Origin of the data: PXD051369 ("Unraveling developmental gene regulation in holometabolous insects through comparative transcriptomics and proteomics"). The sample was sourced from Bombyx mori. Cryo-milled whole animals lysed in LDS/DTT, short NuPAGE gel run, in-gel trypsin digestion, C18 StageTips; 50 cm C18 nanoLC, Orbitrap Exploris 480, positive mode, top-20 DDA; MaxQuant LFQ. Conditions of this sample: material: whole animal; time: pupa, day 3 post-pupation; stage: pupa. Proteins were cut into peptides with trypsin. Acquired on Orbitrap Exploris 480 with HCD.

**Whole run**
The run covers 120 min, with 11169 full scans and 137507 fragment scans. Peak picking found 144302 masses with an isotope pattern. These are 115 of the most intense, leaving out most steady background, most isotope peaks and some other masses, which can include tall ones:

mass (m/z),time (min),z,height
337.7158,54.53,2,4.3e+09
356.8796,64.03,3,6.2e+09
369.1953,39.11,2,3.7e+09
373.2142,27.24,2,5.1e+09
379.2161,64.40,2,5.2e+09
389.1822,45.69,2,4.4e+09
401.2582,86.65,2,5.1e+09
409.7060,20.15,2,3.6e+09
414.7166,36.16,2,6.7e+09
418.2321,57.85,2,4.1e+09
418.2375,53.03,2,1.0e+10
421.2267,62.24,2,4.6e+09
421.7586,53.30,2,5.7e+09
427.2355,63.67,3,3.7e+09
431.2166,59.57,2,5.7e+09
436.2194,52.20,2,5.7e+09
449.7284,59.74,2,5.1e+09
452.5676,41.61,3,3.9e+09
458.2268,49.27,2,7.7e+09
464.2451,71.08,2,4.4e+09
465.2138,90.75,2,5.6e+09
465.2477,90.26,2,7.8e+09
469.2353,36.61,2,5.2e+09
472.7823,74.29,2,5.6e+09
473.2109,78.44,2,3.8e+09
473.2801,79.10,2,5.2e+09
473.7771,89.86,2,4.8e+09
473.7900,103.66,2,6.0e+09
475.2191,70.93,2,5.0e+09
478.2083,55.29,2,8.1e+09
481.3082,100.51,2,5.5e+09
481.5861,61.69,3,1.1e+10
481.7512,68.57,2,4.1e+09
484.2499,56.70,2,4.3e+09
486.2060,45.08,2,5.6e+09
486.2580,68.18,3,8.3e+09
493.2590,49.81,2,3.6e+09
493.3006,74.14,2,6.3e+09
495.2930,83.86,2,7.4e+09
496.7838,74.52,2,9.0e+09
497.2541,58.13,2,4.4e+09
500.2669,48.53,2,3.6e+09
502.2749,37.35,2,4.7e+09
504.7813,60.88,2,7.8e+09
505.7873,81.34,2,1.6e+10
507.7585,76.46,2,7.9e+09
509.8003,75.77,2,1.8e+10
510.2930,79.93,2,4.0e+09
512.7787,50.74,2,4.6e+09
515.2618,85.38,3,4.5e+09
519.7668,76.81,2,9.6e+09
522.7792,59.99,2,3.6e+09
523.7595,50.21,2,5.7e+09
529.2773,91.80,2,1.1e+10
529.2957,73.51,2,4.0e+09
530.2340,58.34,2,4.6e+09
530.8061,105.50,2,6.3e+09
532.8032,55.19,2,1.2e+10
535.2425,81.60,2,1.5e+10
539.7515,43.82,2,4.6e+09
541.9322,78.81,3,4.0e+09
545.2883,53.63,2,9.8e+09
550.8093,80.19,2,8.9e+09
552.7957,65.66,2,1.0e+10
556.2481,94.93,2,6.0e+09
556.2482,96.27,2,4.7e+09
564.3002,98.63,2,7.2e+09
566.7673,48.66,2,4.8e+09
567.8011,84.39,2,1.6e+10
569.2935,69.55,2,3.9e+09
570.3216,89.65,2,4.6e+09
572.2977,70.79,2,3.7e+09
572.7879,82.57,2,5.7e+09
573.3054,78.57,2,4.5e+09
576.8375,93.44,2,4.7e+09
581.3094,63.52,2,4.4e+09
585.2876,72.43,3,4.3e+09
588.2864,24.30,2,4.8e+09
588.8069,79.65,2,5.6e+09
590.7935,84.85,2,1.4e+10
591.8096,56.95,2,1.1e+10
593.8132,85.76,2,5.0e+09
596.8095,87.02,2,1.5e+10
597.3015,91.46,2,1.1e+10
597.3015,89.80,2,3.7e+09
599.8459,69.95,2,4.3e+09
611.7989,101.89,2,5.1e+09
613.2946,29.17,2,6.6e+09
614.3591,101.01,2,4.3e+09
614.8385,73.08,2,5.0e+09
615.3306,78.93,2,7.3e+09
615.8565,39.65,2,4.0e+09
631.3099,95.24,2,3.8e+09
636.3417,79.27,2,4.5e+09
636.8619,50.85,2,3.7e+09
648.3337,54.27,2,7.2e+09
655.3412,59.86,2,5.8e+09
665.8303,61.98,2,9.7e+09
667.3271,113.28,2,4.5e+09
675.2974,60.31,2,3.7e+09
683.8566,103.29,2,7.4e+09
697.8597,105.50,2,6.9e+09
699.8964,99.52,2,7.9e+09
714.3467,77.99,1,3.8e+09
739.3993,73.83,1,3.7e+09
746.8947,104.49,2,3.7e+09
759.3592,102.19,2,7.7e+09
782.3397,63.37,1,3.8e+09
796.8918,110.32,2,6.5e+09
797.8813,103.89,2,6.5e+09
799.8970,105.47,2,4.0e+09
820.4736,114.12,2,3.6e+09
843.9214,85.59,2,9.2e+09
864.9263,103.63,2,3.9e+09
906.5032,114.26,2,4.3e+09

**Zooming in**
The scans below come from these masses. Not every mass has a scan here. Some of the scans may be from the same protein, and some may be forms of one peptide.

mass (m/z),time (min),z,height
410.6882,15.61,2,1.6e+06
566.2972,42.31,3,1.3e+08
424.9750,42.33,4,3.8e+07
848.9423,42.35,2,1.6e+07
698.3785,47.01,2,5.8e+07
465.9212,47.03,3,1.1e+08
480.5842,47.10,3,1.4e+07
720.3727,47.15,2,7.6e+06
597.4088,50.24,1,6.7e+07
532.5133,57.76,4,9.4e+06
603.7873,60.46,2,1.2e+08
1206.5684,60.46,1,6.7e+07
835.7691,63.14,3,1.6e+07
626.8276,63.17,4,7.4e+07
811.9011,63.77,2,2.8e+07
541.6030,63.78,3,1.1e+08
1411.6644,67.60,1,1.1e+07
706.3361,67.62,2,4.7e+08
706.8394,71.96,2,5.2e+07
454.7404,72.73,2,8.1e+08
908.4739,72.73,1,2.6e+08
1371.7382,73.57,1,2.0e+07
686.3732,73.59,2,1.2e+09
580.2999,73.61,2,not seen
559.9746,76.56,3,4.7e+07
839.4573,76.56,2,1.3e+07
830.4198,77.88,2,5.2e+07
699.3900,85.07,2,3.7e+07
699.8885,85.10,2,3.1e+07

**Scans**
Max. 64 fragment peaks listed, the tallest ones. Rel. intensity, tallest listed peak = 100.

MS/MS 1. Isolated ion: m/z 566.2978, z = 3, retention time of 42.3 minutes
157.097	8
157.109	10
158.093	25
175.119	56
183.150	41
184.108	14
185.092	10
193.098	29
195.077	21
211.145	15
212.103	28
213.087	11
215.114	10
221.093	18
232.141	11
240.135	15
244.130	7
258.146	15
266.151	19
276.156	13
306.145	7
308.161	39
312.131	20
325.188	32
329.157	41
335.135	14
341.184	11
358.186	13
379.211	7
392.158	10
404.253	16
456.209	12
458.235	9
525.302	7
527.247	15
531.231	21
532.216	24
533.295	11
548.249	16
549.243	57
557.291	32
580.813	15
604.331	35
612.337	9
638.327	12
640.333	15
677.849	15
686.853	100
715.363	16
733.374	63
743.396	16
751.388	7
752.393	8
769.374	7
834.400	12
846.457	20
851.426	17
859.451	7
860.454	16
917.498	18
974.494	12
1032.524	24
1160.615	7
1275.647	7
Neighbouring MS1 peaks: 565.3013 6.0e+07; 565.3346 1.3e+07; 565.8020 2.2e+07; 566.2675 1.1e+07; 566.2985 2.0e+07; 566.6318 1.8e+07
Peak assignments: {"internal PL-28": 183.15, "a2": 184.11, "internal PD-28": 185.09, "b2-17": 195.08, "internal PL": 211.15, "b2": 212.10, "internal PD": 213.09, "internal DK": 244.13, "y2-18": 258.15, "y2": 276.16, "b3-17": 308.16, "b3": 325.19, "internal PDK": 341.18, "y6-18^2+": 358.19, "y3": 404.25, "internal PDKD": 456.21, "y12^3+": 458.24, "internal PDKDA": 527.25, "y4": 533.30, "y10^2+": 580.81, "y5": 604.33, "y11^2+": 638.33, "internal PDKDAI": 640.33, "y12-18^2+": 677.85, "y12^2+": 686.85, "y6-18": 715.36, "y6": 733.37, "y13^2+": 743.40, "b8-17": 834.40, "y7": 846.46, "b8": 851.43, "y8": 917.50, "y9": 1032.52, "y10": 1160.62, "y11": 1275.65}
Peptide matches:
1. NPLPDKDAIEAEKEK: 0.99

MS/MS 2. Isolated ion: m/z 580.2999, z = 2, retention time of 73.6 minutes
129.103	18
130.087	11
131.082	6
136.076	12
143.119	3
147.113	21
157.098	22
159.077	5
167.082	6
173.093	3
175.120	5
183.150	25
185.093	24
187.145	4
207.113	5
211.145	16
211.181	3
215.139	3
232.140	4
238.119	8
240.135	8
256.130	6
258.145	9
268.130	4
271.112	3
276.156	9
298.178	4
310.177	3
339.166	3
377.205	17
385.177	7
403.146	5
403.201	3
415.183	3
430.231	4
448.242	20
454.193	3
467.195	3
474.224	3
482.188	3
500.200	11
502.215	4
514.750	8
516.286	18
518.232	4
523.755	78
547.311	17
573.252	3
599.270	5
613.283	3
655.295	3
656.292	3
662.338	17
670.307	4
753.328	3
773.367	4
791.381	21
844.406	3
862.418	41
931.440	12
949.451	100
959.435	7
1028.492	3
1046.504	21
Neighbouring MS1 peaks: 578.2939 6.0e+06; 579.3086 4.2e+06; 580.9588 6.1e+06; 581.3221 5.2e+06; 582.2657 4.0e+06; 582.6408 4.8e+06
Peak assignments: {"y1-18": 129.10, "y1-17": 130.09, "internal SA-28": 131.08, "y1": 147.11, "internal PS-28": 157.10, "internal SA": 159.08, "internal PS-18": 167.08, "internal AT": 173.09, "a2": 183.15, "internal PS": 185.09, "b2": 211.15, "internal PSA-18": 238.12, "internal PSA": 256.13, "y2-18": 258.15, "y2": 276.16, "b3": 298.18, "y3": 377.21, "internal SAED": 403.15, "internal AEDV": 415.18, "y4-18": 430.23, "y4": 448.24, "internal PSAED": 500.20, "y10-18^2+": 514.75, "y10^2+": 523.76, "y5": 547.31, "internal PSAEDV": 599.27, "b6": 613.28, "y6": 662.34, "y7-18": 773.37, "y7": 791.38, "y8-18": 844.41, "y8": 862.42, "y9-18": 931.44, "y9": 949.45, "y10-18": 1028.49, "y10": 1046.50}
Peptide matches:
1. LPSAEDVATEK: 0.99

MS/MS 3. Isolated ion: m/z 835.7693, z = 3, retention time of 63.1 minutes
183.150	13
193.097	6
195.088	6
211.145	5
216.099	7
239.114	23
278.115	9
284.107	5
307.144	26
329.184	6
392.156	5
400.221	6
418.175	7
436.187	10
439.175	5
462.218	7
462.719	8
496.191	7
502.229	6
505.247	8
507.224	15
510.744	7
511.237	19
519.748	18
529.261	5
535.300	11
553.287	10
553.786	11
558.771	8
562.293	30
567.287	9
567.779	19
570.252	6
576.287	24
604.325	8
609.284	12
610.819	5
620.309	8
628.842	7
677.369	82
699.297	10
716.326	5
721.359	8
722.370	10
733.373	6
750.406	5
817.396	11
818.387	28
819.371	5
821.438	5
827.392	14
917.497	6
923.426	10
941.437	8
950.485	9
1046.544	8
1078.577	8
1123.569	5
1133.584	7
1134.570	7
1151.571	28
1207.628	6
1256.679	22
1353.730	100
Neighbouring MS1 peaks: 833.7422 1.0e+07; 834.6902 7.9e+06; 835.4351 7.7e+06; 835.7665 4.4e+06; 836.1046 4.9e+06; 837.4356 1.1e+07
Peak assignments: {"internal PL-28": 183.15, "internal PL": 211.15, "b2": 239.11, "internal AEK": 329.18, "b8-18^2+": 462.22, "b8-18^2+ iso1": 462.72, "b9-18^2+": 510.74, "b9-17^2+": 511.24, "b9^2+": 519.75, "b10-18^2+": 567.29, "b10-17^2+": 567.78, "b5": 570.25, "b10^2+": 576.29, "y11^2+": 628.84, "y12^2+": 677.37, "b6": 699.30, "y6": 733.37, "b7": 827.39, "y8": 917.50, "b8-18": 923.43, "b8": 941.44, "y9": 1046.54, "b10": 1151.57, "y11": 1256.68, "y12": 1353.73}
Peptide matches:
1. HTTTEEKNPLPPIEAIEAEKEK with an M+1 precursor: 0.99

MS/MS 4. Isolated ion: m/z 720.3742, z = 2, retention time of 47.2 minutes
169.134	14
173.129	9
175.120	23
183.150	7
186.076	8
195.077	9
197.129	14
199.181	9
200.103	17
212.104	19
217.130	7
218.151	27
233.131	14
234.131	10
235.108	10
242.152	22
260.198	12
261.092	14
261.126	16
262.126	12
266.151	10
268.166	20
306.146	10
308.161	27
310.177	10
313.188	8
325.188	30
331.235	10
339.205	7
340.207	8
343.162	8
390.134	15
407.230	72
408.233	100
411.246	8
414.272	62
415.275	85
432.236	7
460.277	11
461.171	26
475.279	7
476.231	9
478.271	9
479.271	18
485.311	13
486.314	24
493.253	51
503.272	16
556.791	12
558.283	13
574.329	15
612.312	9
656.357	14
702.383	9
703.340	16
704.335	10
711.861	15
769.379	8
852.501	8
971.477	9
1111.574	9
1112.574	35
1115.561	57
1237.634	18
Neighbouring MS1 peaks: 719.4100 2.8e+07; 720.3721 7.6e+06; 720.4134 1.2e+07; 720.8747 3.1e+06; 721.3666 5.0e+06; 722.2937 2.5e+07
Relative to scan 1, the neutral mass is about 257.14 Da lighter. The peaks in common include that scan's b2 and b3. Shifted by that mass, divided by the ion's charge: that scan's y12^2+ to 558.28 (y10^2+ here).
Peak assignments: {"b2-17": 195.08, "b2": 212.10, "b3-17": 308.16, "b3": 325.19, "y10^2+": 558.28, "prec-17^2+": 711.86, "y10": 1115.56}
Peptide matches:
1. NPLPDKDAIEAEK: 0.90

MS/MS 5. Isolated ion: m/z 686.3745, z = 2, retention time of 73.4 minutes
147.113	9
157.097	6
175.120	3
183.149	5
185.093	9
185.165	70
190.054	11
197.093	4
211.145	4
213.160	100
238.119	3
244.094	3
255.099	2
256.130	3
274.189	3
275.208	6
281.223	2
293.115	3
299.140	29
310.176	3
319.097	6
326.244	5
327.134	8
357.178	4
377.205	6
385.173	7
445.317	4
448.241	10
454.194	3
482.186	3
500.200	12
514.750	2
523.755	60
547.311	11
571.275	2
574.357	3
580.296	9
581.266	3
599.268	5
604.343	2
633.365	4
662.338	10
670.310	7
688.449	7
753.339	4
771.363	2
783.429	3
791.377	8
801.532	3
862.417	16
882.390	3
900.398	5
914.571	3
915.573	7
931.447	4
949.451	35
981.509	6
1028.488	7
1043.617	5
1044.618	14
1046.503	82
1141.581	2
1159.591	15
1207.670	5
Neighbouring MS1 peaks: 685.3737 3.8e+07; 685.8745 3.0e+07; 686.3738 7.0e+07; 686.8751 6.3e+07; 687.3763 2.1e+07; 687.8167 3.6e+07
Compared with scan 2, the neutral mass is about 212.15 Da heavier. The peaks in common include scan 2's y4, y5, y6, y7, y8, y9, y10 and y10^2+.
Peak assignments: {"y1": 147.11, "internal PS-28": 157.10, "internal LP-28": 183.15, "internal PS": 185.09, "a2": 185.17, "internal LP": 211.15, "b2": 213.16, "internal PSA-18": 238.12, "internal PSA": 256.13, "b3": 326.24, "y3": 377.21, "internal PSAE": 385.17, "y4": 448.24, "internal PSAED": 500.20, "y10-18^2+": 514.75, "y10^2+": 523.76, "y5": 547.31, "y11^2+": 580.30, "internal PSAEDV": 599.27, "y6": 662.34, "y7": 791.38, "y8": 862.42, "y9-18": 931.45, "y9": 949.45, "y10-18": 1028.49, "y10": 1046.50, "y11-18": 1141.58, "y11": 1159.59}
Peptide matches:
1. IVLPSAEDVATEK: 0.99
Another precursor seems to contribute: YYENILEAVKK (2+, m/z 685.37): y2 275.21, b2 327.13, y4 445.32, y5 574.36, y8 914.57, y9 1043.62

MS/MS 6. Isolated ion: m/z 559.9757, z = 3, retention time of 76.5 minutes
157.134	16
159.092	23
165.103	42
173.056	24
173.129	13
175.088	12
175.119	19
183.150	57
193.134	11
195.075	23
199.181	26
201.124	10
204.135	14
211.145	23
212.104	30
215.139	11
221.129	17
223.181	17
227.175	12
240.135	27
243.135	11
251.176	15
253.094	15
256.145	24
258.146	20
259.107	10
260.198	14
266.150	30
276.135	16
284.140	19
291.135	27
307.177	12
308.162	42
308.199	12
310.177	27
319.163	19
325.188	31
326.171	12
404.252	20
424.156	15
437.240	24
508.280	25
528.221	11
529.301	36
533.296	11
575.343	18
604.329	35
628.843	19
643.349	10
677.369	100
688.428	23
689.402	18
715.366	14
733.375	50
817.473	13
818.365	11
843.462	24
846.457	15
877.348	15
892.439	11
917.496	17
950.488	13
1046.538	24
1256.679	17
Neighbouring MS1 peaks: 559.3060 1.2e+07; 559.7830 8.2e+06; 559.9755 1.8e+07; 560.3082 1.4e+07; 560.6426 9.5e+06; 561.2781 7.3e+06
Peak assignments: {"b2-17": 195.08, "b2": 212.10, "y2-18": 258.15, "b3-18": 307.18, "b3-17": 308.16, "internal PLP": 308.20, "b3": 325.19, "y3": 404.25, "internal PPIE": 437.24, "internal PPIEA": 508.28, "y4": 533.30, "y5": 604.33, "y11^2+": 628.84, "y12^2+": 677.37, "y6-18": 715.37, "y6": 733.38, "y7": 846.46, "y8": 917.50, "y9": 1046.54, "y11": 1256.68}
Peptide matches:
1. NPLPPIEAIEAEKEK: 0.99

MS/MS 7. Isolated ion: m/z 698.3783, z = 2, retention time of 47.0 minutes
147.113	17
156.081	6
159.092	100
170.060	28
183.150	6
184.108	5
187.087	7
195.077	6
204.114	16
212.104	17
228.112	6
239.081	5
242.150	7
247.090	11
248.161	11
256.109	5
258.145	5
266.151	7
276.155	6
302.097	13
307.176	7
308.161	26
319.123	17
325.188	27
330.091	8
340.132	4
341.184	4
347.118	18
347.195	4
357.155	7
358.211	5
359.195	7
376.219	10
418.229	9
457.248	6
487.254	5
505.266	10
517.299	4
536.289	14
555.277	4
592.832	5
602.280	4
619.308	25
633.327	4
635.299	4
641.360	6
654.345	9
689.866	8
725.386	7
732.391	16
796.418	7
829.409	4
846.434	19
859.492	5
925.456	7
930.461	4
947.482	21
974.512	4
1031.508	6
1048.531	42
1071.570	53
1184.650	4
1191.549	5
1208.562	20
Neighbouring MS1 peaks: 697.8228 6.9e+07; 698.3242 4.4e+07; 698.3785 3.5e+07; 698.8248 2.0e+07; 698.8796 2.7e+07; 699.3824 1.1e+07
Peak assignments: {"y1": 147.11, "a2": 184.11, "b2-17": 195.08, "b2": 212.10, "internal VAA": 242.15, "y2-18": 258.15, "y2": 276.16, "b3-18": 307.18, "b3-17": 308.16, "b3": 325.19, "internal PDK": 341.18, "y3": 347.20, "y4": 418.23, "y5": 517.30, "y10^2+": 536.29, "internal PDKDV": 555.28, "y11^2+": 592.83, "y12^2+": 641.36, "internal PDKDVV": 654.35, "prec-17^2+": 689.87, "y8": 859.49, "y9": 974.51, "y10": 1071.57, "y11": 1184.65}
Peptide matches:
1. NPLPDKDVVAAEK: 0.99
Another precursor seems to contribute: WC[Carbamidomethyl]TTNLNEQTK (2+, m/z 697.82): y2 248.16, b2 347.12, y3 376.22, y4 505.27, y5 619.31, y6 732.39, y7 846.43, y8 947.48, y9 1048.53, y10 1208.56

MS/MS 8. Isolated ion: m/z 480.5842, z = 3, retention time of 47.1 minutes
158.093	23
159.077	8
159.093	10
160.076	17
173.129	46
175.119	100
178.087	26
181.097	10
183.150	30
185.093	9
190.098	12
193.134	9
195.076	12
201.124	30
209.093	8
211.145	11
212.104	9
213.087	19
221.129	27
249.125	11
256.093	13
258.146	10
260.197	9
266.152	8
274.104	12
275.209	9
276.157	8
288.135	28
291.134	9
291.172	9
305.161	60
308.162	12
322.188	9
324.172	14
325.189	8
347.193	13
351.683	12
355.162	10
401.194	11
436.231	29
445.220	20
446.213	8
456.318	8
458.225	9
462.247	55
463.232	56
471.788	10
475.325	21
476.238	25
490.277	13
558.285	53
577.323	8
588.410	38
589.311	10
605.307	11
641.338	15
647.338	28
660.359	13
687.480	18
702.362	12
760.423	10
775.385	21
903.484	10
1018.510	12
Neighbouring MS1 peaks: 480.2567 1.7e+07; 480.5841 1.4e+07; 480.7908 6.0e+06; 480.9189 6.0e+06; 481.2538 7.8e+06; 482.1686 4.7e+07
The same neutral mass as scan 4, at another charge and at about the same time. Recurring here: that scan's b2, b3 and y10^2+.
Peak assignments: {"b2-17": 195.08, "b2": 212.10, "y2-18": 258.15, "y2": 276.16, "b3-17": 308.16, "b3": 325.19, "y3": 347.19, "y4-18": 458.23, "y4": 476.24, "y10^2+": 558.29, "y6": 660.36, "y7": 775.39, "y8": 903.48, "y9": 1018.51}
Peptide matches:
1. NPLPDKDAIEAEK: 0.99
Another precursor seems to contribute: DGTVISLKK (2+, m/z 480.79): b3 274.10, y2 275.21, y4 475.33, y5 588.41, y6 687.48

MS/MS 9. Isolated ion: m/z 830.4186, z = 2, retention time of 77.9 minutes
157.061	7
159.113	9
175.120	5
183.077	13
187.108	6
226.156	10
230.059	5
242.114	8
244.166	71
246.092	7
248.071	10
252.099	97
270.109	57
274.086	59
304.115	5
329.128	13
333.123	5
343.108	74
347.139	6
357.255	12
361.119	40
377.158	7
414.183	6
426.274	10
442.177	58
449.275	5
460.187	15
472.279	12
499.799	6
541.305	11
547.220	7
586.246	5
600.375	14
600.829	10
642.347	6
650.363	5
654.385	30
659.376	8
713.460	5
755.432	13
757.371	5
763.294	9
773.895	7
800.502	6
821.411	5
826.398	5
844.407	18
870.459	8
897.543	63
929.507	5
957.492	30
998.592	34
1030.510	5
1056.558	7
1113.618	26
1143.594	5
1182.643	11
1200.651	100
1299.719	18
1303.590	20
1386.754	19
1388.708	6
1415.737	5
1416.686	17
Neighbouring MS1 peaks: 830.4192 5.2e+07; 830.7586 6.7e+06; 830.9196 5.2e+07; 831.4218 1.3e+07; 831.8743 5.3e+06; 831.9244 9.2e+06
Peak assignments: {"internal SV-28": 159.11, "internal SV": 187.11, "y2-18": 226.16, "internal C[Carbamidomethyl]S-18": 230.06, "y2": 244.17, "a2": 246.09, "internal C[Carbamidomethyl]S": 248.07, "b2": 274.09, "internal SDT": 304.12, "internal C[Carbamidomethyl]SV-18": 329.13, "a3": 333.12, "b3-18": 343.11, "internal C[Carbamidomethyl]SV": 347.14, "y3": 357.26, "b3": 361.12, "internal PSLK": 426.27, "b4-18": 442.18, "y8^2+": 449.28, "b4": 460.19, "y4": 472.28, "y9^2+": 499.80, "b5": 547.22, "y5": 600.38, "y11^2+": 600.83, "y12^2+": 650.36, "internal PSLKDL": 654.39, "y6": 713.46, "b14^2+": 757.37, "b7": 763.29, "y14^2+": 773.90, "prec-18^2+": 821.41, "y8": 897.54, "y9": 998.59, "y10": 1113.62, "y11-18": 1182.64, "y11": 1200.65, "y12": 1299.72, "b12": 1303.59, "y13": 1386.75}
Peptide matches:
1. [Acetyl]-AC[Carbamidomethyl]SVSDTPSLKDLPK: 0.99

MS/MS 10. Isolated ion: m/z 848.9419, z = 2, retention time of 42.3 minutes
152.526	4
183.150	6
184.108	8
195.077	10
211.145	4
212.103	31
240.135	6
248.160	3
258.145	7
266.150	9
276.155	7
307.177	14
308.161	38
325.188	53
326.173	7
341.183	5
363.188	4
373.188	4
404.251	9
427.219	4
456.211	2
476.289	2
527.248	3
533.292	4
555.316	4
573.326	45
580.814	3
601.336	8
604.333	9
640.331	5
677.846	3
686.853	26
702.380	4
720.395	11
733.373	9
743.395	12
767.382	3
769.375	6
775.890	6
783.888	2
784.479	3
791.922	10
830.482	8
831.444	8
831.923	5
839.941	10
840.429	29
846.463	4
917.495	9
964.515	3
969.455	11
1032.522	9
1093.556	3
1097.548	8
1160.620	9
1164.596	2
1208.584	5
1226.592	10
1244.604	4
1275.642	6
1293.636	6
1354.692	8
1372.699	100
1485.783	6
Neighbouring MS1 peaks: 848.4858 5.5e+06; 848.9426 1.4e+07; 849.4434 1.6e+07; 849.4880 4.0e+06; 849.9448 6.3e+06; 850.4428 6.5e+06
The same neutral mass as scan 1, at another charge and at about the same time. Shared peaks include that scan's y7, y8, y9, y10, y10^2+, y11, y12^2+ and y13^2+.
Peak assignments: {"internal PL-28": 183.15, "a2": 184.11, "b2-17": 195.08, "internal PL": 211.15, "b2": 212.10, "y2-18": 258.15, "y2": 276.16, "b3-18": 307.18, "b3-17": 308.16, "b3": 325.19, "internal LPD": 326.17, "internal PDK": 341.18, "y3": 404.25, "internal PDKD": 456.21, "internal PDKDA": 527.25, "y4": 533.29, "y10^2+": 580.81, "y5": 604.33, "internal PDKDAI": 640.33, "y12-18^2+": 677.85, "y12^2+": 686.85, "y6": 733.37, "y13^2+": 743.40, "b14-17^2+": 767.38, "b14^2+": 775.89, "y14^2+": 791.92, "prec-18^2+": 839.94, "prec-17^2+": 840.43, "y7": 846.46, "y8": 917.50, "b9": 964.52, "y9": 1032.52, "b10": 1093.56, "y10": 1160.62, "b11": 1164.60, "y11": 1275.64, "b12": 1293.64, "y12-18": 1354.69, "y12": 1372.70, "y13": 1485.78}
Peptide matches:
1. NPLPDKDAIEAEKEK: 0.99

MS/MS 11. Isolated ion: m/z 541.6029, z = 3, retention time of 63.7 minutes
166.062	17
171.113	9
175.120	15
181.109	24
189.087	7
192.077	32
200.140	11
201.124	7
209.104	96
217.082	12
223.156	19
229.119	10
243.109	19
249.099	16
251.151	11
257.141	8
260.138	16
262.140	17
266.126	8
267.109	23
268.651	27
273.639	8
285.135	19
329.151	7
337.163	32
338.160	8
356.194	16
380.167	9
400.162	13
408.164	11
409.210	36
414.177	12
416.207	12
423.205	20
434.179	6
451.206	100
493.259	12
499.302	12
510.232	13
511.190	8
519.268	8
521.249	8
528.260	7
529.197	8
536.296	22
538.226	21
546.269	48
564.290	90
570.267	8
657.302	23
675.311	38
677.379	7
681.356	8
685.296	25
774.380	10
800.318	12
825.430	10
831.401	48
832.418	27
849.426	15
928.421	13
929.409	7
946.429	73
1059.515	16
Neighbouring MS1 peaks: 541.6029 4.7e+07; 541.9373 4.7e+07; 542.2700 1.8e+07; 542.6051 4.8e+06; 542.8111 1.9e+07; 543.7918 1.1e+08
Peak assignments: {"a2": 181.11, "internal LD-28": 201.12, "b2": 209.10, "internal LD": 229.12, "internal QN": 243.11, "internal EH-18": 249.10, "internal HF-28": 257.14, "y2": 262.14, "internal HQ": 266.13, "internal EH": 267.11, "y4^2+": 273.64, "internal HF": 285.14, "y5-18^2+": 329.15, "b3": 337.16, "y5^2+": 338.16, "internal QNL": 356.19, "internal HQN": 380.17, "internal HFD": 400.16, "y3": 409.21, "internal EHF": 414.18, "y7^2+": 416.21, "b4-17": 434.18, "b4": 451.21, "y4-18": 528.26, "a5": 536.30, "y4": 546.27, "b5": 564.29, "y5-18": 657.30, "y5": 675.31, "b6": 677.38, "y6": 774.38, "y7": 831.40, "b8": 849.43, "y8-18": 928.42, "y8-17": 929.41, "y8": 946.43, "y9": 1059.52}
Peptide matches:
1. AHQNLLDGVEHFDK: 0.99

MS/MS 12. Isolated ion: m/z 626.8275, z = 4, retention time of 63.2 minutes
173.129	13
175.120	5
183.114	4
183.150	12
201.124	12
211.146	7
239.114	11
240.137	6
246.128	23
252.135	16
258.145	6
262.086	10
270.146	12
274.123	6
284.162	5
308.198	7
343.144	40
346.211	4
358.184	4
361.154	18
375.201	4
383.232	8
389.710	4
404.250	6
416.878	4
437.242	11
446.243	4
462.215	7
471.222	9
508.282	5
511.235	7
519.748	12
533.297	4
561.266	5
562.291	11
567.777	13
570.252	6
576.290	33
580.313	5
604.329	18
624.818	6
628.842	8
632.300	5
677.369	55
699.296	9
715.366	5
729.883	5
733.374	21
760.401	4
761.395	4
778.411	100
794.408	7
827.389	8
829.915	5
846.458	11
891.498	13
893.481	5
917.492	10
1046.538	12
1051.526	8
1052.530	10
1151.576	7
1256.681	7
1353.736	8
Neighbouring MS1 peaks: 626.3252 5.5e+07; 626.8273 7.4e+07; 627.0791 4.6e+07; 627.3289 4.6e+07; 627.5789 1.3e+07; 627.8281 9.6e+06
Compared with scan 6, this peptide measures about 826.38 Da heavier. Shared peaks include that scan's y5, y6, y7, y8, y9, y11, y11^2+ and y12^2+. Shifted by that mass: scan 6's b3 to 1151.58 (b10 here).
Peak assignments: {"internal PL-28": 183.15, "internal PL": 211.15, "b2": 239.11, "y2-18": 258.15, "internal PLP": 308.20, "y6-18^2+": 358.18, "y3": 404.25, "b11^3+": 416.88, "internal PPIE": 437.24, "b8-18^2+": 462.22, "b8^2+": 471.22, "b9-17^2+": 511.24, "b9^2+": 519.75, "y4": 533.30, "b10-17^2+": 567.78, "b5": 570.25, "b10^2+": 576.29, "y10^2+": 580.31, "y5": 604.33, "b11^2+": 624.82, "y11^2+": 628.84, "y12^2+": 677.37, "b6": 699.30, "y6-18": 715.37, "b13^2+": 729.88, "y6": 733.37, "b14^2+": 794.41, "b7": 827.39, "b15^2+": 829.92, "y7": 846.46, "y8": 917.49, "y9": 1046.54, "b10": 1151.58, "y11": 1256.68, "y12": 1353.74}
Peptide matches:
1. HTTTEEKNPLPPIEAIEAEKEK: 0.99

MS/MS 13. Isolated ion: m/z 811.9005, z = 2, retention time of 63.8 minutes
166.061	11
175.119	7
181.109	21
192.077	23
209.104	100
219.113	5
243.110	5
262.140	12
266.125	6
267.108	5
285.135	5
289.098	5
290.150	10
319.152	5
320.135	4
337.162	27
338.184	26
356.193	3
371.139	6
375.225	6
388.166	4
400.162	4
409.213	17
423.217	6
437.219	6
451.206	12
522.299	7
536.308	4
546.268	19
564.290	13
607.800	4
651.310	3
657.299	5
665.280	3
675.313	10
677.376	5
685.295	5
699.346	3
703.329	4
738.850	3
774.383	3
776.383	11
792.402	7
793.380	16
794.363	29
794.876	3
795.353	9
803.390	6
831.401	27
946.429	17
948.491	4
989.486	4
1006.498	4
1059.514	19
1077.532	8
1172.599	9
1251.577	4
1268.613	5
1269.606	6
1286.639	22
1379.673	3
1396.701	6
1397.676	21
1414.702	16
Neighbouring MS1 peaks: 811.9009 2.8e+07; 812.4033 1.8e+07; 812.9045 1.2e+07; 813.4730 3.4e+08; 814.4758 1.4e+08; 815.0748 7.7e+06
The same neutral mass as scan 11, at another charge and at about the same time. The peaks in common include that scan's y2, y3, y4, y5, y6, y7, y8 and y9.
Peak assignments: {"a2": 181.11, "b2": 209.10, "internal QN": 243.11, "y2": 262.14, "internal HQ": 266.13, "internal EH": 267.11, "internal HF": 285.14, "b3-18": 319.15, "b3-17": 320.14, "b3": 337.16, "internal QNL": 356.19, "internal HFD": 400.16, "y3": 409.21, "b4": 451.21, "y4": 546.27, "b5": 564.29, "b11^2+": 607.80, "y5-18": 657.30, "y5": 675.31, "b6": 677.38, "y12-17^2+": 699.35, "b13^2+": 738.85, "y6": 774.38, "y13^2+": 776.38, "b7": 792.40, "prec-17^2+": 803.39, "y7": 831.40, "y8": 946.43, "b9": 948.49, "y9": 1059.51, "b10": 1077.53, "y10": 1172.60, "y11-17": 1269.61, "y11": 1286.64, "y12-18": 1396.70, "y12-17": 1397.68, "y12": 1414.70}
Peptide matches:
1. AHQNLLDGVEHFDK: 0.99

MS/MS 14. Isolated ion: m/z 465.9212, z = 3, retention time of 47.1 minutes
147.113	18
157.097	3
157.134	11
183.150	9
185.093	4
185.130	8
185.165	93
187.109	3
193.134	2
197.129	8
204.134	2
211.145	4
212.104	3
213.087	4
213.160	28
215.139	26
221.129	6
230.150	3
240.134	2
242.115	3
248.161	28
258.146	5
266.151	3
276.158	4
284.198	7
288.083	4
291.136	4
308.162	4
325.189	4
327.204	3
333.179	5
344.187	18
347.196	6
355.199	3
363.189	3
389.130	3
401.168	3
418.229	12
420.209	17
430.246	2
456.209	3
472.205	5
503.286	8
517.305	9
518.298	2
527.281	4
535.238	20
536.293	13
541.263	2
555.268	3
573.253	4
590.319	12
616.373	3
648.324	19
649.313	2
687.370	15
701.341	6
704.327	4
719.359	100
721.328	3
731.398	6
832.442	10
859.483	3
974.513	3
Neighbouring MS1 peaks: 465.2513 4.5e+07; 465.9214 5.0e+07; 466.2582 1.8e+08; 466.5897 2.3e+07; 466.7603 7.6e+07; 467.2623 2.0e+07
Same neutral mass as scan 7, in a different charge state and at about the same time. Recurring here: scan 7's y1, y2, y3, y4, y5, y8, y9 and y10^2+.
Peak assignments: {"y1": 147.11, "b2": 212.10, "y2-18": 258.15, "y2": 276.16, "b3-17": 308.16, "b3": 325.19, "b6^2+": 333.18, "y3": 347.20, "y4": 418.23, "y8^2+": 430.25, "y5": 517.31, "y10-18^2+": 527.28, "y10^2+": 536.29, "y6": 616.37, "b6-17": 648.32, "y7": 731.40, "y8": 859.48, "y9": 974.51}
Peptide matches:
1. NPLPDKDVVAAEK: 0.99
Another precursor seems to contribute: VIALDGDTK (2+, m/z 466.26): b2 213.16, y2 248.16, b3 284.20, y3 363.19, y4 420.21, y5 535.24, y7 719.36, y8 832.44

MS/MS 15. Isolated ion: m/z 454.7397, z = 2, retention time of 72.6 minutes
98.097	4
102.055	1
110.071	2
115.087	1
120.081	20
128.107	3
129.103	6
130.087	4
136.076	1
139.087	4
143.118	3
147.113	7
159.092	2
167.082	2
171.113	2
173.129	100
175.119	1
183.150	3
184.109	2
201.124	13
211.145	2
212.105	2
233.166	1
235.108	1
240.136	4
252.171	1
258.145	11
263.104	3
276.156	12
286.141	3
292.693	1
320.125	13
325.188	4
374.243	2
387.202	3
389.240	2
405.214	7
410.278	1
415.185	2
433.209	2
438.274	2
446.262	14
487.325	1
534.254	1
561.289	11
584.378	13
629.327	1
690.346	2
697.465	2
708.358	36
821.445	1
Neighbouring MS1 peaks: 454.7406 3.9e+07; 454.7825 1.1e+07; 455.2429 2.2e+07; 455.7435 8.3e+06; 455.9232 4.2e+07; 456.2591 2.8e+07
Peak assignments: {"Imm-E": 102.06, "Imm-F": 120.08, "y1-18": 129.10, "y1-17": 130.09, "internal GI-28": 143.12, "y1": 147.11, "internal GI": 171.11, "a2": 173.13, "b2": 201.12, "internal FD-28": 235.11, "y2-18": 258.15, "internal FD": 263.10, "y2": 276.16, "internal DGI": 286.14, "internal FDG": 320.13, "y3": 389.24, "internal DGIE": 415.19, "internal LFDG": 433.21, "y4": 446.26, "y5": 561.29, "y6-18": 690.35, "y6": 708.36, "y7": 821.45}
Peptide matches:
1. SLFDGIEK: 0.99

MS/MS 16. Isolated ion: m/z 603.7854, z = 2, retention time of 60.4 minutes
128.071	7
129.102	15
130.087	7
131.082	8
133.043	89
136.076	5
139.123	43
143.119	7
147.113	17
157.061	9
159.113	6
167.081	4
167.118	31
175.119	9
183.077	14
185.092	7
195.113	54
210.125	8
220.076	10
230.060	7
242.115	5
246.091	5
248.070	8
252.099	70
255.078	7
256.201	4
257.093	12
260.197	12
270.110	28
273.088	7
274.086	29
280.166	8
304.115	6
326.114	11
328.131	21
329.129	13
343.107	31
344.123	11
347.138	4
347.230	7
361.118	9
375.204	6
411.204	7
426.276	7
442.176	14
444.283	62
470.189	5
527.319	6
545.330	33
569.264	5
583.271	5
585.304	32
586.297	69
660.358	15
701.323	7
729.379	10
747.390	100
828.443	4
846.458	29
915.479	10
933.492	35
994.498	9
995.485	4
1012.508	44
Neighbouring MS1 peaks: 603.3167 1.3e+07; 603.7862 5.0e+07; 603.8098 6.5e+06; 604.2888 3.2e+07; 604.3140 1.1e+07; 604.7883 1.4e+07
Relative to scan 9, this peptide measures about 453.27 Da lighter. Shared peaks include that scan's b2 and b3. Shifted by that mass: scan 9's y5 to 147.11 (y1 here), y6 to 260.20 (y2 here), y8 to 444.28 (y4 here), y9 to 545.33 (y5 here), y10 to 660.36 (y6 here).
Peak assignments: {"y1-18": 129.10, "y1-17": 130.09, "Imm-C(cam)": 133.04, "y1": 147.11, "a2": 246.09, "y2": 260.20, "b2": 274.09, "internal SDT": 304.12, "internal C[Carbamidomethyl]SV-18": 329.13, "b3-18": 343.11, "internal C[Carbamidomethyl]SV": 347.14, "y3": 347.23, "b3": 361.12, "y4-18": 426.28, "b4-18": 442.18, "y4": 444.28, "y5-18": 527.32, "y5": 545.33, "y6": 660.36, "y7-18": 729.38, "y7": 747.39, "y8-18": 828.44, "y8": 846.46, "y9-18": 915.48, "y9": 933.49}
Peptide matches:
1. [Acetyl]-AC[Carbamidomethyl]SVSDTPSLK: 0.99

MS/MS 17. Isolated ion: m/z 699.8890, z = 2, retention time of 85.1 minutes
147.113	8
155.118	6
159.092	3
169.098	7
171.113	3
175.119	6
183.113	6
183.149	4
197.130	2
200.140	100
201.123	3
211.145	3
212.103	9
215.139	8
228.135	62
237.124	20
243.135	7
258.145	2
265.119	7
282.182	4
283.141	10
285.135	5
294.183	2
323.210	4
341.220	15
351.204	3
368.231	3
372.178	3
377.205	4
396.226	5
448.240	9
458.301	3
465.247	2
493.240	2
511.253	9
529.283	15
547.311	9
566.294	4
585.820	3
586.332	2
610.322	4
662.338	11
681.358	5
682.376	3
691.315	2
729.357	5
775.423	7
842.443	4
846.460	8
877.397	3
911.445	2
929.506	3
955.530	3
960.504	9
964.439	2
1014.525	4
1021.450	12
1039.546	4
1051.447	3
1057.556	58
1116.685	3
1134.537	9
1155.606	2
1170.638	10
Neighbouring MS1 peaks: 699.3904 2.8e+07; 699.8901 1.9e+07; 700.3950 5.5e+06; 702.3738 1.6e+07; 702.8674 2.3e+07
Peak assignments: {"y1": 147.11, "internal VA": 171.11, "internal LP-28": 183.15, "a2": 200.14, "internal LP": 211.15, "internal PN": 212.10, "b2": 228.14, "y2-18": 258.15, "internal PNA": 283.14, "b3-18": 323.21, "b3": 341.22, "y3": 377.21, "internal LPNA": 396.23, "y4": 448.24, "internal PNAID": 511.25, "y10^2+": 529.28, "y5": 547.31, "y11^2+": 585.82, "internal PNAIDV": 610.32, "y6": 662.34, "y7": 775.42, "y8": 846.46, "y9": 960.50, "y10-18": 1039.55, "y10": 1057.56, "y11": 1170.64}
Peptide matches:
1. NILPNAIDVATEK with an M+1 precursor: 0.99

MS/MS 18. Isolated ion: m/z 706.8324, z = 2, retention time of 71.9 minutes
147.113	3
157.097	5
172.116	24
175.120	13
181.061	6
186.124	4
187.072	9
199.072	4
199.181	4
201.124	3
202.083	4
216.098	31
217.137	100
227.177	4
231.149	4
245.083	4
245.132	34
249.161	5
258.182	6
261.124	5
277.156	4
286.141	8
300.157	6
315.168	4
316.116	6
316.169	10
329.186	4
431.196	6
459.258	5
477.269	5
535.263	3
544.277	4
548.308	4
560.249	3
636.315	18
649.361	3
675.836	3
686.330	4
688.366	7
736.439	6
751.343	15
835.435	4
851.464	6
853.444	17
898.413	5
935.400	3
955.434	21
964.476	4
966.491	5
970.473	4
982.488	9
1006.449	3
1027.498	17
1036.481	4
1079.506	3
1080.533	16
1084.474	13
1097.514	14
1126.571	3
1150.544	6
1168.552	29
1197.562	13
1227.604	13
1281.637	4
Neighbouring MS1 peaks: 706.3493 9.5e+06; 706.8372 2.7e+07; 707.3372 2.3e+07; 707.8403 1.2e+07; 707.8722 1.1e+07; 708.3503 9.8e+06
Peak assignments: {"y1": 175.12, "b2-17": 199.07, "b2": 216.10, "internal LEG": 300.16, "b3": 329.19, "y4": 535.26, "y5": 636.32, "y6": 751.34, "y7": 898.41, "y8": 955.43, "y9": 1084.47, "y10": 1197.56}
Peptide matches:
1. SQLEGFN[Deamidated]TSC[Carbamidomethyl]LR: 0.99

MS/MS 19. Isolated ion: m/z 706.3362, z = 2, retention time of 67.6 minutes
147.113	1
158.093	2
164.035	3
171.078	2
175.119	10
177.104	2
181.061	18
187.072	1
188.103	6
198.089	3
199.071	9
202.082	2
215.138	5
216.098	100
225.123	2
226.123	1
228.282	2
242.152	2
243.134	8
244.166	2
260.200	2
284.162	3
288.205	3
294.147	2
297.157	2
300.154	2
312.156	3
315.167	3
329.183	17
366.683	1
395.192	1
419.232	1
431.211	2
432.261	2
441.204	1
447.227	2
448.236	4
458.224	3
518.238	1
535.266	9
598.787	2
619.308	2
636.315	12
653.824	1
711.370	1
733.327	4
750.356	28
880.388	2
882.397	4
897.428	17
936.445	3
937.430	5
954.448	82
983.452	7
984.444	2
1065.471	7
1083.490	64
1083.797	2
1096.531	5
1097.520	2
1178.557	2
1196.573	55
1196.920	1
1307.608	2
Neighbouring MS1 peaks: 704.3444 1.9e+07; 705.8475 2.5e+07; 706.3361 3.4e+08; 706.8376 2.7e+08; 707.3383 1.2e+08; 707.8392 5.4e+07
Relative to scan 18, this peptide measures about 0.99 Da lighter. Recurring here: that scan's b2, b3, y1, y4 and y5. Shifted by that mass: scan 18's y6 to 750.36, y7 to 897.43, y8 to 954.45, y9 to 1083.49, y10 to 1196.57.
Peak assignments: {"y1-17": 158.09, "y1": 175.12, "internal EG": 187.07, "a2": 188.10, "b2-18": 198.09, "b2-17": 199.07, "internal LE-28": 215.14, "b2": 216.10, "internal LE-18": 225.12, "internal QL": 242.15, "internal LE": 243.13, "y2": 288.21, "internal LEG": 300.15, "b3-17": 312.16, "b3": 329.18, "y3-17": 431.21, "b4-17": 441.20, "internal LEGF": 447.23, "y3": 448.24, "b4": 458.22, "y4-17": 518.24, "y4": 535.27, "y10^2+": 598.79, "y5": 636.32, "y6-17": 733.33, "y6": 750.36, "y7": 897.43, "y8-18": 936.45, "y8-17": 937.43, "y8": 954.45, "y9-18": 1065.47, "y9": 1083.49, "y10-18": 1178.56, "y10": 1196.57, "y11-17": 1307.61}
Peptide matches:
1. SQLEGFNTSC[Carbamidomethyl]LR: 0.99

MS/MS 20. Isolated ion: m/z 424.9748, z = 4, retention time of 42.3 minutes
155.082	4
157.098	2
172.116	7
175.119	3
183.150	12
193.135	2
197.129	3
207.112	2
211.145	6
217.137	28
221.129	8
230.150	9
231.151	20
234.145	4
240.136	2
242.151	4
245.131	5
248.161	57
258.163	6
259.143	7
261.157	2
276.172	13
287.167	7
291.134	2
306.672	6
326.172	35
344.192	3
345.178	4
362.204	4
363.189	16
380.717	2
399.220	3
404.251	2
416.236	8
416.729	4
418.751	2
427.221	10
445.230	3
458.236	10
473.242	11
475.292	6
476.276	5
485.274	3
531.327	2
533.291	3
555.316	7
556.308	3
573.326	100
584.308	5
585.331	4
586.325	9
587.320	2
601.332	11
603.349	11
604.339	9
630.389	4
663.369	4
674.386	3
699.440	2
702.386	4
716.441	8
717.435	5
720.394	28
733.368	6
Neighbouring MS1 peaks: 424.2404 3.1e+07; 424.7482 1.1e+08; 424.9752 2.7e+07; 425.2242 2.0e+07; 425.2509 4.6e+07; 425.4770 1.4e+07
Same neutral mass as scan 10, in a different charge state and at about the same time. Shared peaks include scan 10's y3, y4, y5 and y6.
Peak assignments: {"y6^3+": 245.13, "y3": 404.25, "y12^3+": 458.24, "y4": 533.29, "y5-18": 586.33, "y5": 604.34, "y6": 733.37}
Peptide matches:
1. NPLPDKDAIEAEKEK: 0.90

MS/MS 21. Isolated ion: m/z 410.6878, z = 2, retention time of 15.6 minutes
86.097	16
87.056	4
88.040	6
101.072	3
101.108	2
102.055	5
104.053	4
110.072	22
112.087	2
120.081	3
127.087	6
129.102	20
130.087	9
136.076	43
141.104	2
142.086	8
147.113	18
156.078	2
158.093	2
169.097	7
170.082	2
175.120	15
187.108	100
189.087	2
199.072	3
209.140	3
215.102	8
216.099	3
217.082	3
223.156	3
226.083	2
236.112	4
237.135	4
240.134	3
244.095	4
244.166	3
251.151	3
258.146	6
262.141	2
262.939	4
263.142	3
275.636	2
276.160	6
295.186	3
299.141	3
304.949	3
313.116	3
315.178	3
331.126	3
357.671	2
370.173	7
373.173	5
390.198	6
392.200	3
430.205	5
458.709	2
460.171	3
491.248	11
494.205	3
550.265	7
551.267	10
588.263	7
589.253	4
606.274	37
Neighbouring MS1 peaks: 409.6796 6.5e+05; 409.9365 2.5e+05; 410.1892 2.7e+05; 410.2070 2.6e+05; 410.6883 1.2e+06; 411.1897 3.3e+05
Peak assignments: {"Imm-N": 87.06, "a1": 88.04, "Imm-K": 101.11, "Imm-E": 102.06, "y1-18": 129.10, "y1-17": 130.09, "y1": 147.11, "a2": 187.11, "internal DT-28": 189.09, "internal DT-18": 199.07, "b2": 215.10, "internal TN": 216.10, "internal DT": 217.08, "internal NE-18": 226.08, "internal NE": 244.10, "y2-18": 258.15, "y2": 276.16, "internal DTN-18": 313.12, "internal DTN": 331.13, "y3-17": 373.17, "y3": 390.20, "internal DTNE": 460.17, "y4": 491.25, "y5-18": 588.26, "y5-17": 589.25, "y5": 606.27}
Peptide matches:
1. DVDTNEK: 0.90

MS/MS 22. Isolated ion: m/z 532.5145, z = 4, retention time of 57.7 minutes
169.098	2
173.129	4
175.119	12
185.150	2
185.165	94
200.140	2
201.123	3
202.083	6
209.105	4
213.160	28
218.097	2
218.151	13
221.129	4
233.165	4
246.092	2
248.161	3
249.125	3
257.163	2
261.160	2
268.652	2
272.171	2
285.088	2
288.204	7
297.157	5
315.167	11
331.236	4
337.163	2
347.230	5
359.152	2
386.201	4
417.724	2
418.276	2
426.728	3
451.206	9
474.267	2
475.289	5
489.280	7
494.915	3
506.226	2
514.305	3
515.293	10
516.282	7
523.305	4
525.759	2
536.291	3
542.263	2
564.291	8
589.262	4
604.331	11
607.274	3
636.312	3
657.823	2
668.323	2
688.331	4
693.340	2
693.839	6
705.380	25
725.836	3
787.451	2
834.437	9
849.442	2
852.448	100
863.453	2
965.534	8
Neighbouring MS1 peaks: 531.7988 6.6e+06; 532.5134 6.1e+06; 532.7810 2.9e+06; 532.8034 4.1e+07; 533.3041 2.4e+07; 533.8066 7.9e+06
Against scan 11, the neutral mass is about 504.24 Da heavier. Recurring here: that scan's b2, b3, b4 and b5. Moved by the same mass, divided by the ion's charge: scan 11's y4^2+ to 525.76 (y8^2+ here), y7^2+ to 668.32 (y11^2+ here).
Peak assignments: {"b2": 209.11, "b3": 337.16, "b4": 451.21, "y4-17": 506.23, "y8^2+": 525.76, "b5": 564.29, "y11^2+": 668.32, "y12-64^2+": 693.84, "y12^2+": 725.84}
Peptide matches:
1. AHQNLLDGVEHFDKTQM[Oxidation]K: 0.80
2. other: 0.20
Another precursor seems to contribute: VIFTEQTVK (2+, m/z 532.80): b2 213.16, y3 347.23, y4 475.29, y5 604.33, y6 705.38, y7 852.45, y8 965.53

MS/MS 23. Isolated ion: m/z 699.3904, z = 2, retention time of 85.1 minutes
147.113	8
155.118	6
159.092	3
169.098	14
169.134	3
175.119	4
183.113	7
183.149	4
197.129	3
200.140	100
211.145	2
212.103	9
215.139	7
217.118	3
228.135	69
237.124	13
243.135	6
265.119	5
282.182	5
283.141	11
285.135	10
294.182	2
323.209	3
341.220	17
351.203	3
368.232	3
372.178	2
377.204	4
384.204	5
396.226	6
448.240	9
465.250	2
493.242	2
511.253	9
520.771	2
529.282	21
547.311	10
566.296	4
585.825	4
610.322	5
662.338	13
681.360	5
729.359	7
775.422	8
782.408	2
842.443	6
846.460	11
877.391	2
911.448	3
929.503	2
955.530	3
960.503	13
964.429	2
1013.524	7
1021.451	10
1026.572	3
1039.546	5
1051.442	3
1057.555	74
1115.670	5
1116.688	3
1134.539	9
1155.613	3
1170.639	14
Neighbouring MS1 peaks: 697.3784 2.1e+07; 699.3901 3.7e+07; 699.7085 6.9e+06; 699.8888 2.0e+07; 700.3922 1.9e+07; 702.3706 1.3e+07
Peak assignments: {"y1": 147.11, "internal LP-28": 183.15, "a2": 200.14, "internal LP": 211.15, "internal PN": 212.10, "b2": 228.14, "internal PNA": 283.14, "b3-18": 323.21, "b3": 341.22, "y3": 377.20, "internal LPNA": 396.23, "y4": 448.24, "internal PNAID": 511.25, "y10-17^2+": 520.77, "y10^2+": 529.28, "y5": 547.31, "y11^2+": 585.83, "internal PNAIDV": 610.32, "y6": 662.34, "y7": 775.42, "y8": 846.46, "y9": 960.50, "y10-18": 1039.55, "y10": 1057.56, "y11": 1170.64}
Peptide matches:
1. NILPNAIDVATEK: 0.90

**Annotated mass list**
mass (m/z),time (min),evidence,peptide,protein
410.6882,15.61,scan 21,DVDTNEK,Thymosin isoform 1 (Q1HPK5)
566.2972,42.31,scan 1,NPLPDKDAIEAEKEK,a variant or close relative of Thymosin isoform 1 (Q1HPK5)
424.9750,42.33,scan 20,NPLPDKDAIEAEKEK,a variant or close relative of Thymosin isoform 1 (Q1HPK5)
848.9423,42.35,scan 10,NPLPDKDAIEAEKEK,a variant or close relative of Thymosin isoform 1 (Q1HPK5)
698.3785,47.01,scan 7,NPLPDKDVVAAEK,Thymosin isoform 1 (Q1HPK5)
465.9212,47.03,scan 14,NPLPDKDVVAAEK,Thymosin isoform 1 (Q1HPK5)
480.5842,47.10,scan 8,NPLPDKDAIEAEK,a variant or close relative of Thymosin isoform 1 (Q1HPK5)
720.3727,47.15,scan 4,NPLPDKDAIEAEK,a variant or close relative of Thymosin isoform 1 (Q1HPK5)
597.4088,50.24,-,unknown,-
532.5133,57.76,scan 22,AHQNLLDGVEHFDKTQM[Oxidation]K (uncertain),"Thymosin isoform 1 (Q1HPK5), if the peptide is right"
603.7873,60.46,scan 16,[Acetyl]-AC[Carbamidomethyl]SVSDTPSLK,Thymosin isoform 1 (Q1HPK5)
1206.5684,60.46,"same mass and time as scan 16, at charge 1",[Acetyl]-AC[Carbamidomethyl]SVSDTPSLK,Thymosin isoform 1 (Q1HPK5)
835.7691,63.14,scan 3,HTTTEEKNPLPPIEAIEAEKEK with an M+1 precursor,Thymosin isoform 1 (Q1HPK5)
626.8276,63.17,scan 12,HTTTEEKNPLPPIEAIEAEKEK,Thymosin isoform 1 (Q1HPK5)
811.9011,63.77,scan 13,AHQNLLDGVEHFDK,Thymosin isoform 1 (Q1HPK5)
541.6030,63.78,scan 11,AHQNLLDGVEHFDK,Thymosin isoform 1 (Q1HPK5)
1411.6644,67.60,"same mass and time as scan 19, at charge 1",SQLEGFNTSC[Carbamidomethyl]LR,Thymosin isoform 1 (Q1HPK5)
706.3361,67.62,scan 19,SQLEGFNTSC[Carbamidomethyl]LR,Thymosin isoform 1 (Q1HPK5)
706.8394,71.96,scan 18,SQLEGFN[Deamidated]TSC[Carbamidomethyl]LR,Thymosin isoform 1 (Q1HPK5)
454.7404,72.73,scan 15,SLFDGIEK,Thymosin isoform 1 (Q1HPK5)
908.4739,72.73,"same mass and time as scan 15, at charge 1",SLFDGIEK,Thymosin isoform 1 (Q1HPK5)
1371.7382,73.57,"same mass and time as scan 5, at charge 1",IVLPSAEDVATEK,Thymosin isoform 1 (Q1HPK5)
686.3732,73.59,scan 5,IVLPSAEDVATEK,Thymosin isoform 1 (Q1HPK5)
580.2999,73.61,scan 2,LPSAEDVATEK,Thymosin isoform 1 (Q1HPK5)
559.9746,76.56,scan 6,NPLPPIEAIEAEKEK,Thymosin isoform 1 (Q1HPK5)
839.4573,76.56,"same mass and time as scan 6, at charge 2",NPLPPIEAIEAEKEK,Thymosin isoform 1 (Q1HPK5)
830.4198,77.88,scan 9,[Acetyl]-AC[Carbamidomethyl]SVSDTPSLKDLPK,Thymosin isoform 1 (Q1HPK5)
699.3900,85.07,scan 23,NILPNAIDVATEK,a variant or close relative of Thymosin isoform 1 (Q1HPK5)
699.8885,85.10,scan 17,NILPNAIDVATEK with an M+1 precursor,a variant or close relative of Thymosin isoform 1 (Q1HPK5)

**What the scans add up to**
- Scans 1, 2, 3, 4, 5, 6, 7, 8, 9, 10, 11, 12, 13, 14, 15, 16, 17, 18, 19, 20, 21 and 23: 14 peptides of Thymosin isoform 1 (733028, Q1HPK5) or of its close relatives. Scan 22 may belong here too.